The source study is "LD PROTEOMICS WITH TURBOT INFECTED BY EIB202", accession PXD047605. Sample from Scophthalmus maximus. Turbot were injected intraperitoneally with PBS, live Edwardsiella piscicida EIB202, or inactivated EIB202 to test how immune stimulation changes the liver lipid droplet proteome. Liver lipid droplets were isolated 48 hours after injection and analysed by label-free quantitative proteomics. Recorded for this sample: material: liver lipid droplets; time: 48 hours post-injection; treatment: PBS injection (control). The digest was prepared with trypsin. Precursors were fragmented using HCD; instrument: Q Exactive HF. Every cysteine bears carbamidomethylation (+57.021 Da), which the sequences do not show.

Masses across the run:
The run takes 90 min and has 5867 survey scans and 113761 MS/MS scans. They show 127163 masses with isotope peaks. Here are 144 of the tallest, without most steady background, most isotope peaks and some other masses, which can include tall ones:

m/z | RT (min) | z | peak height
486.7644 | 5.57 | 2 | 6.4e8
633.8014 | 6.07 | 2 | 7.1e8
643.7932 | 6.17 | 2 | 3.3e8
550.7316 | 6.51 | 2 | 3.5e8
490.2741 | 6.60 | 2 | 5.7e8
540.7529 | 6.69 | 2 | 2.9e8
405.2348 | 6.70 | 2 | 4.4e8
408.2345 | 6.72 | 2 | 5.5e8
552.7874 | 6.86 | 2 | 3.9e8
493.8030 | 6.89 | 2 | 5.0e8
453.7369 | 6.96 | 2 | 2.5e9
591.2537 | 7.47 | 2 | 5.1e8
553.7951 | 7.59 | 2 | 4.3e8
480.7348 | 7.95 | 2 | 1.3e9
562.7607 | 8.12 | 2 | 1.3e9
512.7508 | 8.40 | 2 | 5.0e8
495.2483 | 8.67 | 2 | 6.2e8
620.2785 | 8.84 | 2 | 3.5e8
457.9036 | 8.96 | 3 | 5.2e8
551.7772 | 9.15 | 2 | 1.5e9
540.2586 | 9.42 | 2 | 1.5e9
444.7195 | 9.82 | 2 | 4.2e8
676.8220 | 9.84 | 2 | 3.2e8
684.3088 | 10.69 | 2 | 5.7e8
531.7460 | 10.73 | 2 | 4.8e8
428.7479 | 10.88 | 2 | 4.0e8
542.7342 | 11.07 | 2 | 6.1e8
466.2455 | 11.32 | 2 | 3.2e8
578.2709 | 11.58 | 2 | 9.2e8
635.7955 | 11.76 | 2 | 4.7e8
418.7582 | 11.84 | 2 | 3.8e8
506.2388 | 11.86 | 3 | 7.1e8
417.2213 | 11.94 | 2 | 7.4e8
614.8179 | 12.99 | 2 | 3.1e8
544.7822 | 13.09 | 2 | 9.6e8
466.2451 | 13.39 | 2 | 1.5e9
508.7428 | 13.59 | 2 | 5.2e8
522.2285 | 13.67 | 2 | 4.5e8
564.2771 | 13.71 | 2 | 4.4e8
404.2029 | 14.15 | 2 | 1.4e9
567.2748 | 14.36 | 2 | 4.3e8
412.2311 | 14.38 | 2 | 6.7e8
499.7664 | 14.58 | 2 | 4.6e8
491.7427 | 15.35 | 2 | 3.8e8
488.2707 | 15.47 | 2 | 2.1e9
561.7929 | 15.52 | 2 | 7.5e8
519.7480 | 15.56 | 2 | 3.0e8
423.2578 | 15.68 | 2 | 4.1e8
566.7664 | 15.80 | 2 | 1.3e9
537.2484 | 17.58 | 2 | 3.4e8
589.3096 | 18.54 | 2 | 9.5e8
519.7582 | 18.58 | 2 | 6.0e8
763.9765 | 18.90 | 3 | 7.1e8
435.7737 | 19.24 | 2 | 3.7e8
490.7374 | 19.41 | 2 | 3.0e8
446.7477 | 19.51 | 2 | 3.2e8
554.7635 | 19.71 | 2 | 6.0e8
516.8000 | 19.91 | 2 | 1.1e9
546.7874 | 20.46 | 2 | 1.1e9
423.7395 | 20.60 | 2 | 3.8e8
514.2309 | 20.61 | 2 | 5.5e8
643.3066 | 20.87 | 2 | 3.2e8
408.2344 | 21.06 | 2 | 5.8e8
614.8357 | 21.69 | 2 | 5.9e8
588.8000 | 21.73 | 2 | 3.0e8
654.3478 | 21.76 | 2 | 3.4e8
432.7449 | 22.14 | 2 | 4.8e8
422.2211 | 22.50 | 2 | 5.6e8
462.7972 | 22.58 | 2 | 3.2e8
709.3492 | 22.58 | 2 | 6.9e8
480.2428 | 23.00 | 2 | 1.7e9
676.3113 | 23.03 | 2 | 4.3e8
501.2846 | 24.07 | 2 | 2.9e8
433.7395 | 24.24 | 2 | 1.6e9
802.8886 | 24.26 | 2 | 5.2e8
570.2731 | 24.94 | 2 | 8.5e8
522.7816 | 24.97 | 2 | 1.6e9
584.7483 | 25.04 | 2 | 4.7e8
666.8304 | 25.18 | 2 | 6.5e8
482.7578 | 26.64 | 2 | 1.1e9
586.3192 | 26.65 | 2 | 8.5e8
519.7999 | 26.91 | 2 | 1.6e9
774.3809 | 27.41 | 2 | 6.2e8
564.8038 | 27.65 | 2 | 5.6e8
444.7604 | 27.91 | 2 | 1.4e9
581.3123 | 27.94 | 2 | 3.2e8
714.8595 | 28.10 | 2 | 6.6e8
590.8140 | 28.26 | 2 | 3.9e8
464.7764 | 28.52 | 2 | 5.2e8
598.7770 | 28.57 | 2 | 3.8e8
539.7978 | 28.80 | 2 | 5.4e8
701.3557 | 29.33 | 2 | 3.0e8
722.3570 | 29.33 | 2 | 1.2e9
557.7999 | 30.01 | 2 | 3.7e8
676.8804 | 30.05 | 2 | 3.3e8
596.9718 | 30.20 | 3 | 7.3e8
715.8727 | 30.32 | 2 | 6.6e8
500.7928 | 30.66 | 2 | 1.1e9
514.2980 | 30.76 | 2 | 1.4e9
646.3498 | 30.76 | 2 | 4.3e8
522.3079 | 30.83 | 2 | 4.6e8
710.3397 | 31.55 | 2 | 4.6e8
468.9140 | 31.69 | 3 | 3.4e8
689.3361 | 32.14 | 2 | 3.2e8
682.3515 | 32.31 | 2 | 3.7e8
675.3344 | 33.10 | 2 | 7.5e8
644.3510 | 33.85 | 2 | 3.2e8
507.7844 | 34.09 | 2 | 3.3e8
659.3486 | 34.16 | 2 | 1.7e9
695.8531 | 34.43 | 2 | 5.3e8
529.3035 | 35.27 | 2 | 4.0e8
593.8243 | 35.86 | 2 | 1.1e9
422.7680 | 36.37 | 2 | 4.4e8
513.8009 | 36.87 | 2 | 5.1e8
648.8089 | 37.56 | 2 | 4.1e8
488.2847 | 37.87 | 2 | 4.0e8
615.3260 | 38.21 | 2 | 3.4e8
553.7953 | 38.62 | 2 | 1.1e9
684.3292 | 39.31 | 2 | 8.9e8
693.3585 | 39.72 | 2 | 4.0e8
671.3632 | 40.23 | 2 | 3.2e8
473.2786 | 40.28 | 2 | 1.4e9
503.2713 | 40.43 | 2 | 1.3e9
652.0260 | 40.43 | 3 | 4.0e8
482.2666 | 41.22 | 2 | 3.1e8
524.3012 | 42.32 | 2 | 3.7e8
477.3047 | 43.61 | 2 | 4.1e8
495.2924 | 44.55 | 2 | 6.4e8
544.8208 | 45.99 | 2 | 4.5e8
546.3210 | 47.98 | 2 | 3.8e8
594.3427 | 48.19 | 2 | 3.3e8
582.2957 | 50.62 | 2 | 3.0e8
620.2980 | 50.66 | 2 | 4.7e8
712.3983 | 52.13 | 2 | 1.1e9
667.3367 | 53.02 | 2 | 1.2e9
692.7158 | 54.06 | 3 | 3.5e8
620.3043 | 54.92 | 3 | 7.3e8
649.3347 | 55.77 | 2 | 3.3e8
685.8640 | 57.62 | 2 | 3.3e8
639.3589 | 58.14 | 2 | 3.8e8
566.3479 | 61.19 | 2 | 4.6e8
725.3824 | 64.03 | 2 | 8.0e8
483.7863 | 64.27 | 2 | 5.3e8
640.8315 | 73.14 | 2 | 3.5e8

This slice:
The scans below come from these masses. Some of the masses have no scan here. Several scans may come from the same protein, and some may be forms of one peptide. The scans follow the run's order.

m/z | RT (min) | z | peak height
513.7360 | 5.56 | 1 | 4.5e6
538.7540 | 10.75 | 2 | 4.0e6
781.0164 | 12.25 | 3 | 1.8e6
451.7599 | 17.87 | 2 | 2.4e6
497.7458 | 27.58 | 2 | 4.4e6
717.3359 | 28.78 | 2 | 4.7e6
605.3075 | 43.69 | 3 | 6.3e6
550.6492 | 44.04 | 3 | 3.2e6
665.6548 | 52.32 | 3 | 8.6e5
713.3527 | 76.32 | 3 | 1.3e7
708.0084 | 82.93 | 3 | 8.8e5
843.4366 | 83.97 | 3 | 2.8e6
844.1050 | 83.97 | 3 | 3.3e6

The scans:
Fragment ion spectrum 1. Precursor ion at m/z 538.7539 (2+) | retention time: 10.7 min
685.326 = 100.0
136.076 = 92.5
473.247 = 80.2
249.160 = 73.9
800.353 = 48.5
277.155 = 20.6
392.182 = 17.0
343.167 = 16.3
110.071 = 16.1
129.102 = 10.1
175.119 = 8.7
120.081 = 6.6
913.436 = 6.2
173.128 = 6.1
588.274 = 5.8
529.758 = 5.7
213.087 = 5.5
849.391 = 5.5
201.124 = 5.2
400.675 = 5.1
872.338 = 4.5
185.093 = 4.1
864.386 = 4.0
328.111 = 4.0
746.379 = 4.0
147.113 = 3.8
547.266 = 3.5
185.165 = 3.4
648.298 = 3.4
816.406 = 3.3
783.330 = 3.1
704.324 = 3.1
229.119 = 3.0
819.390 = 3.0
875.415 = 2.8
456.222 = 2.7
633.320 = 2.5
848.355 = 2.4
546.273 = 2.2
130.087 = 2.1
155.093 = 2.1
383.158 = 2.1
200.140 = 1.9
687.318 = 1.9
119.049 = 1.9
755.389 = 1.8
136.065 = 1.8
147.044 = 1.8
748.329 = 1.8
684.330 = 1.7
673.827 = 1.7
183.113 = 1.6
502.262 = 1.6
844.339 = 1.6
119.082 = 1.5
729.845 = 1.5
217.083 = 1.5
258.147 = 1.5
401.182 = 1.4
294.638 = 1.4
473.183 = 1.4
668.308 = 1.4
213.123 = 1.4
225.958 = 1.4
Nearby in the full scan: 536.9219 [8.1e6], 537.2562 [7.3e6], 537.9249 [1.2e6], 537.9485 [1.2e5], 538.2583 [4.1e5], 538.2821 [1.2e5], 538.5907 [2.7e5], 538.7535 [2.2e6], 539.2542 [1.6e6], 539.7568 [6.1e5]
Best match: unidentified

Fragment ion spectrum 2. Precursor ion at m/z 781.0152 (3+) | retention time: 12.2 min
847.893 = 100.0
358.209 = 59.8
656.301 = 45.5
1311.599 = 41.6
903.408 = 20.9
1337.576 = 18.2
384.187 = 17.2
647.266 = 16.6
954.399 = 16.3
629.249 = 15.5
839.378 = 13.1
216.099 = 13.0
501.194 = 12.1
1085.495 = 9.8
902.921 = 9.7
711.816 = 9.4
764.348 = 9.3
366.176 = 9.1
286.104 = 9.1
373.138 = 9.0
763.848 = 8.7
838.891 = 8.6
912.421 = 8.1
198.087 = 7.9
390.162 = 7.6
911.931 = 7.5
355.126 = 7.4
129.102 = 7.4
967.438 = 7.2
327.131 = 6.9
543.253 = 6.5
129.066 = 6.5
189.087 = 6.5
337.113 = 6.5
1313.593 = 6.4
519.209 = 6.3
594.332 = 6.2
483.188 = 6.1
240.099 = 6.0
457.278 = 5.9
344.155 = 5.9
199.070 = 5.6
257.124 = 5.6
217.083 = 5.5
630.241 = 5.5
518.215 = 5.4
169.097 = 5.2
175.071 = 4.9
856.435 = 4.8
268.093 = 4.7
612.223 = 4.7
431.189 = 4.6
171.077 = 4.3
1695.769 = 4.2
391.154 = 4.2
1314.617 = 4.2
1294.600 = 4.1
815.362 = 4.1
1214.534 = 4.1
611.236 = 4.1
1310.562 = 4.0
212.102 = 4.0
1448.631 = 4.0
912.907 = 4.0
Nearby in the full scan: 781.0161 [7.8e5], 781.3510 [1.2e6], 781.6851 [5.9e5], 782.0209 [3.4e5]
Best match: ESSSQQPASQPEGGDFDHVPNK (confidence 99%)
Protein: Metaxin (LOC118285143, A0A8D3B8Y5)
Fragment matches: 358.209 y3; 457.278 y4; 594.332 y5; 856.435 y7; 1085.495 y10; 543.253 y10^2; 1214.534 y11; 1311.599 y12; 656.301 y12^2; 763.848 y14^2; 847.893 y16^2; 911.931 y17^2; 217.083 b2; 519.209 b5; 647.266 b6; 815.362 b8; 129.102 y1-18; 711.816 y13-17^2; 838.891 y16-18^2; 839.378 y16-17^2; 902.921 y17-18^2; 903.408 y17-17^2; 967.438 y18-17^2; 199.070 b2-18; 286.104 b3-18; 373.138 b4-18; 501.194 b5-18; 629.249 b6-18; 630.241 b6-17; 189.087 a2; 169.097 internal-PA; 175.071 internal-SS; 198.087 internal-SQ-18; 212.102 internal-PN; 216.099 internal-SQ; 257.124 internal-QQ; 344.155 internal-SQQ; 384.187 internal-QPAS; 390.162 internal-SSSQ; 431.189 internal-SSQQ; 764.348 y14^2 iso1

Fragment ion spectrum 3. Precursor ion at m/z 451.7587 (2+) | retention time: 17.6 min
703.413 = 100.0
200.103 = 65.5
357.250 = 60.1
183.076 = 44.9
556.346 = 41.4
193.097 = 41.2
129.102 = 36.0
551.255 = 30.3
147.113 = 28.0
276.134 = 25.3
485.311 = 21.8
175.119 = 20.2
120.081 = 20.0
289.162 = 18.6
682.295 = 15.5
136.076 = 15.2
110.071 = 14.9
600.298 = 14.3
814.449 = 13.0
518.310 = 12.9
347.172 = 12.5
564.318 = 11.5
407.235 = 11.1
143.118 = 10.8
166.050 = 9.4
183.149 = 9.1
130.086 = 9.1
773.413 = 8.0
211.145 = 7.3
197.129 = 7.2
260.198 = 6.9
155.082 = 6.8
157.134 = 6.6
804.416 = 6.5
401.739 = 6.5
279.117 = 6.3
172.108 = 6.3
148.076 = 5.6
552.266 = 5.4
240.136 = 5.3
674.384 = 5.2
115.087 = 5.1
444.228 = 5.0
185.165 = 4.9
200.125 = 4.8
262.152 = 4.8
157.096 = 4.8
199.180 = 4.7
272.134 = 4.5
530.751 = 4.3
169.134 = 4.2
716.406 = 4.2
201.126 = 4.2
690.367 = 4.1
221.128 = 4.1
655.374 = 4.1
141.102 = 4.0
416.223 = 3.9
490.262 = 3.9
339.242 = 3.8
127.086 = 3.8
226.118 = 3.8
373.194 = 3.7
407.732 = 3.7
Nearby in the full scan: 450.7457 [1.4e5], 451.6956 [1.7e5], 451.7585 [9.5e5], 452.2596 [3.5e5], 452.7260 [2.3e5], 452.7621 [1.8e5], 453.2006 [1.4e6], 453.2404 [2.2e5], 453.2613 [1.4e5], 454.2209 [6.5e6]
Best match: AQFAGAPLK (confidence 99%)
Protein: Metaxin (LOC118285143, A0A8D3B8Y5)
Fragment matches: 147.113 y1; 260.198 y2; 357.250 y3; 485.311 y5; 556.346 y6; 703.413 y7; 200.103 b2; 347.172 b3; 129.102 y1-18; 130.086 y1-17; 339.242 y3-18; 814.449 y8-17; 183.076 b2-17; 172.108 a2; 183.149 internal-PL-28; 211.145 internal-PL; 226.118 internal-GAP; 276.134 internal-QF; 120.081 immonium F

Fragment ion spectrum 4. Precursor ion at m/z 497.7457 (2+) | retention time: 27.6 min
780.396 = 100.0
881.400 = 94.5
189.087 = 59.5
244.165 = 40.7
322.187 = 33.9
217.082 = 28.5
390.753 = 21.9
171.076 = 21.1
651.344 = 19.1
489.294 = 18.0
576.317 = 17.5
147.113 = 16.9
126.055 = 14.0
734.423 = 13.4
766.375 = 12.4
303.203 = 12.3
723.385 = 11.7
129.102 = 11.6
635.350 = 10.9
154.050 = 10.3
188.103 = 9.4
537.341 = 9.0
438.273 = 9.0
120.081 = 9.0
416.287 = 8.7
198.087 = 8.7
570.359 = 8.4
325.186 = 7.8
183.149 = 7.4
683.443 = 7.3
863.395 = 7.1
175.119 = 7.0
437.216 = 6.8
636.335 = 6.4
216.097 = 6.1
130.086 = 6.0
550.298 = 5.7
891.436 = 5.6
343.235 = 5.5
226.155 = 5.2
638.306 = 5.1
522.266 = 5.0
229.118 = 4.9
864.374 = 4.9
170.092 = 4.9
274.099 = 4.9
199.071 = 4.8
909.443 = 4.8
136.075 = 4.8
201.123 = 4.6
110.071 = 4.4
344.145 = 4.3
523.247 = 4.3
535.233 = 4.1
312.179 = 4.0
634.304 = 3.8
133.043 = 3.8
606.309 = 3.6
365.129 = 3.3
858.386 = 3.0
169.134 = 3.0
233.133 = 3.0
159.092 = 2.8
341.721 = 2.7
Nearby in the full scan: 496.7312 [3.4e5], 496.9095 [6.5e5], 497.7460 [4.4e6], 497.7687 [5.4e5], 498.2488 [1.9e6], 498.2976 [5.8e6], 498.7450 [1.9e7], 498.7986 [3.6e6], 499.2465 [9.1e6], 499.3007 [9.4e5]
Best match: unidentified

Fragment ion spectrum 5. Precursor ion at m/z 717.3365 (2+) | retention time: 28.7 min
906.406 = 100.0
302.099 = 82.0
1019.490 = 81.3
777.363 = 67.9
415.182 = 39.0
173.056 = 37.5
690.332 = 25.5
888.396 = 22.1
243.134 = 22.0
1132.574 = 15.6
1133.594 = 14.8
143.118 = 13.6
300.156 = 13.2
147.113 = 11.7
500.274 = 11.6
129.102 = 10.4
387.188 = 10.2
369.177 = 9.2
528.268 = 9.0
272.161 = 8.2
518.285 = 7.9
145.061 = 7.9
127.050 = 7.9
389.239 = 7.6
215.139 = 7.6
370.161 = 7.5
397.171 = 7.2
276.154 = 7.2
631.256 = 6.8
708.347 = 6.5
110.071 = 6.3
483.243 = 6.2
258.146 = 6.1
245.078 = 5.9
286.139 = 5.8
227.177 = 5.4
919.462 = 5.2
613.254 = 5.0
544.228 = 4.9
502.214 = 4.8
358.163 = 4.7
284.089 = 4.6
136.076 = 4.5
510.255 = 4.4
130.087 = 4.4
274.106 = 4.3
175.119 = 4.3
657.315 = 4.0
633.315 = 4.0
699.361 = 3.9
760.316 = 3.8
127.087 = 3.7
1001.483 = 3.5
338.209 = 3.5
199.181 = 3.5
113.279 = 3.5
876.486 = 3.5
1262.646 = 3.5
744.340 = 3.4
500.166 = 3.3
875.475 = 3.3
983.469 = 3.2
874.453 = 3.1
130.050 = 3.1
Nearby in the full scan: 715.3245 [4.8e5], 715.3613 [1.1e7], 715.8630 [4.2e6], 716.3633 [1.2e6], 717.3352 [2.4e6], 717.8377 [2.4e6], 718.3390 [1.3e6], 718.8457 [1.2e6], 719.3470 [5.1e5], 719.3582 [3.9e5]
Best match: GDELLESGDELEK (confidence 99%)
Protein: Metaxin (LOC118285143, A0A8D3B8Y5)
Fragment matches: 147.113 y1; 276.154 y2; 389.239 y3; 518.285 y4; 633.315 y5; 690.332 y6; 777.363 y7; 906.406 y8; 1019.490 y9; 1132.574 y10; 173.056 b2; 302.099 b3; 415.182 b4; 528.268 b5; 657.315 b6; 744.340 b7; 129.102 y1-18; 130.087 y1-17; 258.146 y2-18; 500.274 y4-18; 888.396 y8-18; 1001.483 y9-18; 284.089 b3-18; 397.171 b4-18; 145.061 a2; 274.106 a3; 387.188 a4; 199.181 internal-LL-28; 215.139 internal-EL-28; 227.177 internal-LL; 243.134 internal-EL; 245.078 internal-DE; 358.163 internal-DEL

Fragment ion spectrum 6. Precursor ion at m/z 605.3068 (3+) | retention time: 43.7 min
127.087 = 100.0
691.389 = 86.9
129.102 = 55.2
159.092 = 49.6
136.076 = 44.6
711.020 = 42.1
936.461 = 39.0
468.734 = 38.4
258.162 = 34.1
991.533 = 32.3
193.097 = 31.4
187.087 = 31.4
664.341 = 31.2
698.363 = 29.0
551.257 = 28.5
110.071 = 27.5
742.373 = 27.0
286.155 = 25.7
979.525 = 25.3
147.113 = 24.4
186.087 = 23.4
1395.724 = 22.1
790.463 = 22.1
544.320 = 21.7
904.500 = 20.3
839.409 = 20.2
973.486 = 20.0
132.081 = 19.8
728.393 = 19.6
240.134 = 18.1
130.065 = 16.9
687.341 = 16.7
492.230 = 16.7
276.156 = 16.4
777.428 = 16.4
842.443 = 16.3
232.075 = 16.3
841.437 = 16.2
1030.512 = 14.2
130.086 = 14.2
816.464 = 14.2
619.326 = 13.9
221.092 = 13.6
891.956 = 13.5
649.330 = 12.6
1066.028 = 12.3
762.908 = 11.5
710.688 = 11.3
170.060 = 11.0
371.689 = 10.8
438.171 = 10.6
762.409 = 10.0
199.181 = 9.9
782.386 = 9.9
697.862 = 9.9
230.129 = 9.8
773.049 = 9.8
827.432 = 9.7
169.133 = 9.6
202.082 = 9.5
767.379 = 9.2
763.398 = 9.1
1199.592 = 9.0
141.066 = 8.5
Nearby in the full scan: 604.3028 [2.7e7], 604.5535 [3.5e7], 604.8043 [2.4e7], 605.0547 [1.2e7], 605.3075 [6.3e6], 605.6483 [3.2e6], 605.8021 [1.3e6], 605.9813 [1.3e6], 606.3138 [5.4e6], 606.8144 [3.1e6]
Best match: unassigned

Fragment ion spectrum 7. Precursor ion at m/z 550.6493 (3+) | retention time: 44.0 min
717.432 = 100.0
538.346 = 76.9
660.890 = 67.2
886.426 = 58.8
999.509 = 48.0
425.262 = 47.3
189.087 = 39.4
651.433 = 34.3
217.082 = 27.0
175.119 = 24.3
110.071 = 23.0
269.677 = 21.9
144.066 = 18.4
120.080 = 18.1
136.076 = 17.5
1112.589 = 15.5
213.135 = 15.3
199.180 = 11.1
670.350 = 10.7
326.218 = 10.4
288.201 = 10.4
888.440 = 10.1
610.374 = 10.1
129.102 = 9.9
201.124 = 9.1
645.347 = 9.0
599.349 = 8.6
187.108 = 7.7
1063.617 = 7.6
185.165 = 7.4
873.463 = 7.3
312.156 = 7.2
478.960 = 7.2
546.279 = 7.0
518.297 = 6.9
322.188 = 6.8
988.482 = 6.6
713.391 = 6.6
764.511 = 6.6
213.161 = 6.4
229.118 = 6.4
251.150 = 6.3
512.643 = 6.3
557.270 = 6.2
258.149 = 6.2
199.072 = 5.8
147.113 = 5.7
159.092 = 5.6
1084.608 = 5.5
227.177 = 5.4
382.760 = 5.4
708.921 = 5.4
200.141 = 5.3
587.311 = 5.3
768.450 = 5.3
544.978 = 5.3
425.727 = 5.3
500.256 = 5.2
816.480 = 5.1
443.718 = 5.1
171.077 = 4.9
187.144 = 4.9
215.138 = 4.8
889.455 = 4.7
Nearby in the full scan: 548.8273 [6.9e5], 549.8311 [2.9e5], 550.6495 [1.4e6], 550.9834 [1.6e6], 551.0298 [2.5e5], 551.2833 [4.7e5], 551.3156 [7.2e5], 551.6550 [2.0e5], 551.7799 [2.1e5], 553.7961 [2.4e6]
Best match: DTLTRPSDIIIHLR (confidence 99%)
Protein: Metaxin (LOC118285143, A0A8D3B8Y5)
Fragment matches: 175.119 y1; 288.201 y2; 425.262 y3; 213.135 y3^2; 538.346 y4; 269.677 y4^2; 651.433 y5; 326.218 y5^2; 764.511 y6; 382.760 y6^2; 1063.617 y9; 660.890 y11^2; 717.432 y12^2; 217.082 b2; 587.311 b5; 886.426 b8; 443.718 b8^2; 999.509 b9; 500.256 b9^2; 1112.589 b10; 708.921 y12-17^2; 199.072 b2-18; 312.156 b3-18; 189.087 a2; 544.978 precursor-17^3; 187.144 internal-TL-28; 199.180 internal-II-28; 201.124 internal-DI-28; 215.138 internal-TL; 227.177 internal-II; 229.118 internal-DI; 251.150 internal-IH; 110.071 immonium H

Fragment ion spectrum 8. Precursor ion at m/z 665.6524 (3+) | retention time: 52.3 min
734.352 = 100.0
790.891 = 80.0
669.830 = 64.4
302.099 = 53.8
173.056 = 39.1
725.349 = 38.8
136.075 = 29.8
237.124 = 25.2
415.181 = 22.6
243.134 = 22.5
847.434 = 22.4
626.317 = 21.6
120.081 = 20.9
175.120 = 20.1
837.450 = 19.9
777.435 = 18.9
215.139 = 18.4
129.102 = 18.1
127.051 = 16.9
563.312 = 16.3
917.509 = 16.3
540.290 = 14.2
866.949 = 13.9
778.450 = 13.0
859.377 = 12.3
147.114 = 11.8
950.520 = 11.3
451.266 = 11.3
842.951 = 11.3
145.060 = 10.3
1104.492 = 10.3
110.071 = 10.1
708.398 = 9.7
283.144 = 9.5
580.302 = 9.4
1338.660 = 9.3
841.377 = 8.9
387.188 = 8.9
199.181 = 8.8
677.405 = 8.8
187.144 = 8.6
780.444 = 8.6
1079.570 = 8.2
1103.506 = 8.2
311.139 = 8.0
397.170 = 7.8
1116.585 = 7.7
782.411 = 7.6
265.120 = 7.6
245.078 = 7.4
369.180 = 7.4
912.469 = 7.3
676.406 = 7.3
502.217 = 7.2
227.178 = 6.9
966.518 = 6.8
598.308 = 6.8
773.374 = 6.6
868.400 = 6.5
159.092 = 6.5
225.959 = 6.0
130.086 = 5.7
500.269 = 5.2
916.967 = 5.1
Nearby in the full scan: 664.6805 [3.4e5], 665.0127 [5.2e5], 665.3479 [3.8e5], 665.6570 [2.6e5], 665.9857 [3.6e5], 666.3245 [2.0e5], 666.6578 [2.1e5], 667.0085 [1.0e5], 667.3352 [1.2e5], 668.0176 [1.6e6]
Relative to scan 5, the neutral mass is about 561.28 Da heavier. Shared peaks include scan 5's b2, b3 and b4. Shifted by that mass: that scan's y1 to 708.398 (y5 here), y2 to 837.450 (y6 here), y3 to 950.520 (y7 here), y4 to 1079.570 (y8 here), y7 to 1338.660 (y11 here).
Best match: GDELLESGDELEKELYR (confidence 90%)
Protein: Metaxin (LOC118285143, A0A8D3B8Y5)
Fragment matches: 175.120 y1; 451.266 y3; 580.302 y4; 708.398 y5; 837.450 y6; 950.520 y7; 1079.570 y8; 540.290 y8^2; 626.317 y10^2; 1338.660 y11; 669.830 y11^2; 734.352 y12^2; 790.891 y13^2; 847.434 y14^2; 173.056 b2; 302.099 b3; 415.181 b4; 725.349 y12-18^2; 397.170 b4-18; 145.060 a2; 387.188 a4; 215.139 internal-EL-28; 243.134 internal-EL; 245.078 internal-DE; 500.269 internal-ELEK; 136.075 immonium Y

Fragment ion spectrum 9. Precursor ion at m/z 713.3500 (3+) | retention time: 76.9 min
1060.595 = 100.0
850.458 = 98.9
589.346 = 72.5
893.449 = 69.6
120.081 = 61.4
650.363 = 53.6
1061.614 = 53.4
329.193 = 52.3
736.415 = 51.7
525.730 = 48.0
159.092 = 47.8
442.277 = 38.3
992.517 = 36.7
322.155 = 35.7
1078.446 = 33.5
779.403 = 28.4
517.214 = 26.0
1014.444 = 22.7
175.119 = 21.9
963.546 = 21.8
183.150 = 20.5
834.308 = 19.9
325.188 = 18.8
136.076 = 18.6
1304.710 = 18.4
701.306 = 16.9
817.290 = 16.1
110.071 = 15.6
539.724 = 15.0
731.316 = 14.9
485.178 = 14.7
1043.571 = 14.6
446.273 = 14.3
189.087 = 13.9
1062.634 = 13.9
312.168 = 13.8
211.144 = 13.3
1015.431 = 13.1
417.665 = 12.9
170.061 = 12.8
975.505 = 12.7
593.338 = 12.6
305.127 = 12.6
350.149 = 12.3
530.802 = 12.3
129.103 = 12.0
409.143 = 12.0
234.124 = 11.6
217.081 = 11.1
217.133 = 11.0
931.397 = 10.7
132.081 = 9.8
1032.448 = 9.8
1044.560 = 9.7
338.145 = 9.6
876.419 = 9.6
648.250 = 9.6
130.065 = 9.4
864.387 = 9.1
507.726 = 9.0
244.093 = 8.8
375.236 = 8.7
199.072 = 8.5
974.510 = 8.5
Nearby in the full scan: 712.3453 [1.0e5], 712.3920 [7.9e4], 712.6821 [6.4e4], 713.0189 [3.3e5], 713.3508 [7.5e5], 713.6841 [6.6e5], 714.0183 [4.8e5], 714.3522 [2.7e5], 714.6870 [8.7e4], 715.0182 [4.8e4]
Best match: WYAEHM[Oxidation]PFPLNFFLPGR (confidence 99%)
Protein: Metaxin (LOC118285143, A0A8D3B8Y5)
Fragment matches: 175.119 y1; 329.193 y3; 442.277 y4; 589.346 y5; 736.415 y6; 850.458 y7; 963.546 y8; 1060.595 y9; 530.802 y9^2; 1304.710 y11; 350.149 b2; 417.665 b6^2; 1078.446 b8; 539.724 b8^2; 312.168 y3-17; 1043.571 y9-17; 1014.444 b8-64; 322.155 a2; 183.150 internal-PL-28; 211.144 internal-PL; 325.188 internal-PLN; 338.145 internal-AEH; 485.178 internal-AEHM[Oxidation]; 110.071 immonium H; 120.081 immonium F; 136.076 immonium Y; 159.092 immonium W
Probably mixed in: DTTGENIAETLVNEGFATVR [z=3] - 217.081 b2; 375.236 y3; 446.273 y4; 593.338 y5; 650.363 y6; 731.316 b7; 779.403 y7; 893.449 y8; 931.397 b9; 992.517 y9; 1032.448 b10

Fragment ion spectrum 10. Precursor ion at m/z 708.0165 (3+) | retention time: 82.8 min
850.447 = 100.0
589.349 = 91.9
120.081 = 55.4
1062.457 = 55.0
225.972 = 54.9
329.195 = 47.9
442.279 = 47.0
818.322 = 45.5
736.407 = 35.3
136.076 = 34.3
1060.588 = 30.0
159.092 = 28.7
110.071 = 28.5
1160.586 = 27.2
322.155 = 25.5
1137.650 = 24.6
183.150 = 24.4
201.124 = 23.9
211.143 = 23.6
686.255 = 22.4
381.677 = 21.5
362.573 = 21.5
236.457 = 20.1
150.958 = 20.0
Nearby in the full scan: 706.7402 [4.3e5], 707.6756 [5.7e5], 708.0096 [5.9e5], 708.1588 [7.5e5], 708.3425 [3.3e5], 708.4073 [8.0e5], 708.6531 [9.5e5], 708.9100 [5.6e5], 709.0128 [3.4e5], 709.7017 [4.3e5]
Relative to scan 9, this peptide measures about 16.00 Da lighter. Recurring here: that scan's y3, y4, y5, y6, y7 and y9. Moved by the same mass: scan 9's b8 to 1062.457.
Best match: WYAEHMPFPLNFFLPGR (confidence 90%)
Protein: Metaxin (LOC118285143, A0A8D3B8Y5)
Fragment matches: 329.195 y3; 442.279 y4; 589.349 y5; 736.407 y6; 850.447 y7; 1060.588 y9; 818.322 b6; 1062.457 b8; 322.155 a2; 183.150 internal-PL-28; 211.143 internal-PL; 110.071 immonium H; 120.081 immonium F; 136.076 immonium Y; 159.092 immonium W

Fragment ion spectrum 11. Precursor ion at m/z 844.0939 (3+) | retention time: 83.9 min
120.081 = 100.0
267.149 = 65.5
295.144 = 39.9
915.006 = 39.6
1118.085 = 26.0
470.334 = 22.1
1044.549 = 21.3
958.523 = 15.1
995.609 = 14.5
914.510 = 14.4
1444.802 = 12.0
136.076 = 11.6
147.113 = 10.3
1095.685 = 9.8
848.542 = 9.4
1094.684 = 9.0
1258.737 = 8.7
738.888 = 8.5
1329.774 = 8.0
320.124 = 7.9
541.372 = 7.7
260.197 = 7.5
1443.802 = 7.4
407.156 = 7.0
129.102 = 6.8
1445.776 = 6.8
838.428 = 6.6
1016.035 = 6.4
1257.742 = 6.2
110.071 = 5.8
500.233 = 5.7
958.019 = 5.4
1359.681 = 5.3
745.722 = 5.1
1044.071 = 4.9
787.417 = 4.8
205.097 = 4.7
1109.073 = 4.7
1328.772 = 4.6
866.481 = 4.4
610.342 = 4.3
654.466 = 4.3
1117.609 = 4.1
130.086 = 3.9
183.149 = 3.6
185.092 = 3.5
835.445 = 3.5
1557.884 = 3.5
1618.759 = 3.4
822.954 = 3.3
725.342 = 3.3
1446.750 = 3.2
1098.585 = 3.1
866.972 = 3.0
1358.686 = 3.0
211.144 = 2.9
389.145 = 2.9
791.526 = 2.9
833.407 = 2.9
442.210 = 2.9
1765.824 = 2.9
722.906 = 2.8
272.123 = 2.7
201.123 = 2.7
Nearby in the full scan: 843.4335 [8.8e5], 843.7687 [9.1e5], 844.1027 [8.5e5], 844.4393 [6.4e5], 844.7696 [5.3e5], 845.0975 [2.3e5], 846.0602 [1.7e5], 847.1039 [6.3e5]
Best match: FFFGDSPSSLDAYVFGHLAPILK isolated at M+2 (confidence 90%)
Protein: Metaxin (LOC118285143, A0A8D3B8Y5)
Fragment matches: 147.113 y1; 260.197 y2; 470.334 y4; 541.372 y5; 654.466 y6; 791.526 y7; 848.542 y8; 995.609 y9; 1094.684 y10; 1257.742 y11; 1328.772 y12; 1443.802 y13; 914.510 y17^2; 958.019 y18^2; 295.144 b2; 442.210 b3; 129.102 y1-18; 130.086 y1-17; 1109.073 y21-17^2; 267.149 a2; 183.149 internal-PI-28; 185.092 internal-SP; 201.123 internal-SL; 205.097 internal-FG; 211.144 internal-PI; 272.123 internal-SPS; 320.124 internal-FGD; 407.156 internal-FGDS; 500.233 internal-PSSLD; 110.071 immonium H; 120.081 immonium F; 136.076 immonium Y; 915.006 y17^2 iso1; 958.523 y18^2 iso1; 1095.685 y10 iso1; 1258.737 y11 iso1; 1329.774 y12 iso1; 1444.802 y13 iso1

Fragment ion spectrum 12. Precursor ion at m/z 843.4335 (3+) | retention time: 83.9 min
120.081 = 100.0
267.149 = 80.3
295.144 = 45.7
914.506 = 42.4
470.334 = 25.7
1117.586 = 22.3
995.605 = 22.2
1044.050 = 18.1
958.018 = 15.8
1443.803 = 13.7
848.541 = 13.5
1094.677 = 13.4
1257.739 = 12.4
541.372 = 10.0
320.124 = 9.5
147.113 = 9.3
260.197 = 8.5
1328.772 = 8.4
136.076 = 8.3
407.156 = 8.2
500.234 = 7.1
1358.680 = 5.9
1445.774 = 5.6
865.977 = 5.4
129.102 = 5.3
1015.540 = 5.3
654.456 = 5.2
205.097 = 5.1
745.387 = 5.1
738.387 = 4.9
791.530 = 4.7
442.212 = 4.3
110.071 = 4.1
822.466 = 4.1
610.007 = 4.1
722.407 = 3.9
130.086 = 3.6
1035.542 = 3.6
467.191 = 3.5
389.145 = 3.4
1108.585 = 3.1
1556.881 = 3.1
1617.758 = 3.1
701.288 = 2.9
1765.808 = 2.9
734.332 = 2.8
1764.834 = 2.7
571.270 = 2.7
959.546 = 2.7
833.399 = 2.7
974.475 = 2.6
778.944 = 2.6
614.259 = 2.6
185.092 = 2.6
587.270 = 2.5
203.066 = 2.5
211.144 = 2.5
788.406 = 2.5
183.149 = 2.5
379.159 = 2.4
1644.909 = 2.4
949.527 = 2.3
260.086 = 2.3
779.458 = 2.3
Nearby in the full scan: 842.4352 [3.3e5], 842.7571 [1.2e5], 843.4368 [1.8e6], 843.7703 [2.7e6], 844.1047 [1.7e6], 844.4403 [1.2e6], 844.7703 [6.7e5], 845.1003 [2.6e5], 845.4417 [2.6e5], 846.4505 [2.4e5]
Best match: FFFGDSPSSLDAYVFGHLAPILK (confidence 99%)
Protein: Metaxin (LOC118285143, A0A8D3B8Y5)
Fragment matches: 147.113 y1; 260.197 y2; 470.334 y4; 541.372 y5; 654.456 y6; 848.541 y8; 995.605 y9; 1094.677 y10; 1257.739 y11; 1328.772 y12; 1443.803 y13; 722.407 y13^2; 1556.881 y14; 778.944 y14^2; 822.466 y15^2; 865.977 y16^2; 914.506 y17^2; 958.018 y18^2; 1015.540 y19^2; 1044.050 y20^2; 1117.586 y21^2; 745.387 y21^3; 295.144 b2; 442.212 b3; 614.259 b5; 701.288 b6; 129.102 y1-18; 130.086 y1-17; 1035.542 y20-17^2; 1108.585 y21-18^2; 267.149 a2; 183.149 internal-PI-28; 185.092 internal-SP; 203.066 internal-DS; 205.097 internal-FG; 211.144 internal-PI; 260.086 internal-GDS; 320.124 internal-FGD; 407.156 internal-FGDS; 467.191 internal-FFGD; 500.234 internal-PSSLD; 571.270 internal-PSSLDA; 110.071 immonium H; 120.081 immonium F; 136.076 immonium Y

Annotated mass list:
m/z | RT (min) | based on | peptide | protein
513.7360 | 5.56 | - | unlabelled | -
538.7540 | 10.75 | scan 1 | unlabelled | -
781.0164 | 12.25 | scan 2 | ESSSQQPASQPEGGDFDHVPNK | Metaxin (A0A8D3B8Y5)
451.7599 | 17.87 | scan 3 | AQFAGAPLK | Metaxin (A0A8D3B8Y5)
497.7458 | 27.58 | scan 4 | unlabelled | -
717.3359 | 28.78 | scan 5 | GDELLESGDELEK | Metaxin (A0A8D3B8Y5)
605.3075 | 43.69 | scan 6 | unlabelled | -
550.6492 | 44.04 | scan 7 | DTLTRPSDIIIHLR | Metaxin (A0A8D3B8Y5)
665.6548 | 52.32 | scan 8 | GDELLESGDELEKELYR | Metaxin (A0A8D3B8Y5)
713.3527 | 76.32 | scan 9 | WYAEHM[Oxidation]PFPLNFFLPGR | Metaxin (A0A8D3B8Y5)
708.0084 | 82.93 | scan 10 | WYAEHMPFPLNFFLPGR | Metaxin (A0A8D3B8Y5)
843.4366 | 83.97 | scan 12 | FFFGDSPSSLDAYVFGHLAPILK | Metaxin (A0A8D3B8Y5)
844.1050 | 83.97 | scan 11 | FFFGDSPSSLDAYVFGHLAPILK isolated at M+2 | Metaxin (A0A8D3B8Y5)

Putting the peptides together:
- Scans 2, 3, 5, 7, 8, 9, 10, 11 and 12: 7 peptides of Metaxin (LOC118285143, A0A8D3B8Y5). These scans cover residues 68-76, 100-113, 164-180, 194-210, 228-250 and 286-307 of its 360 residues.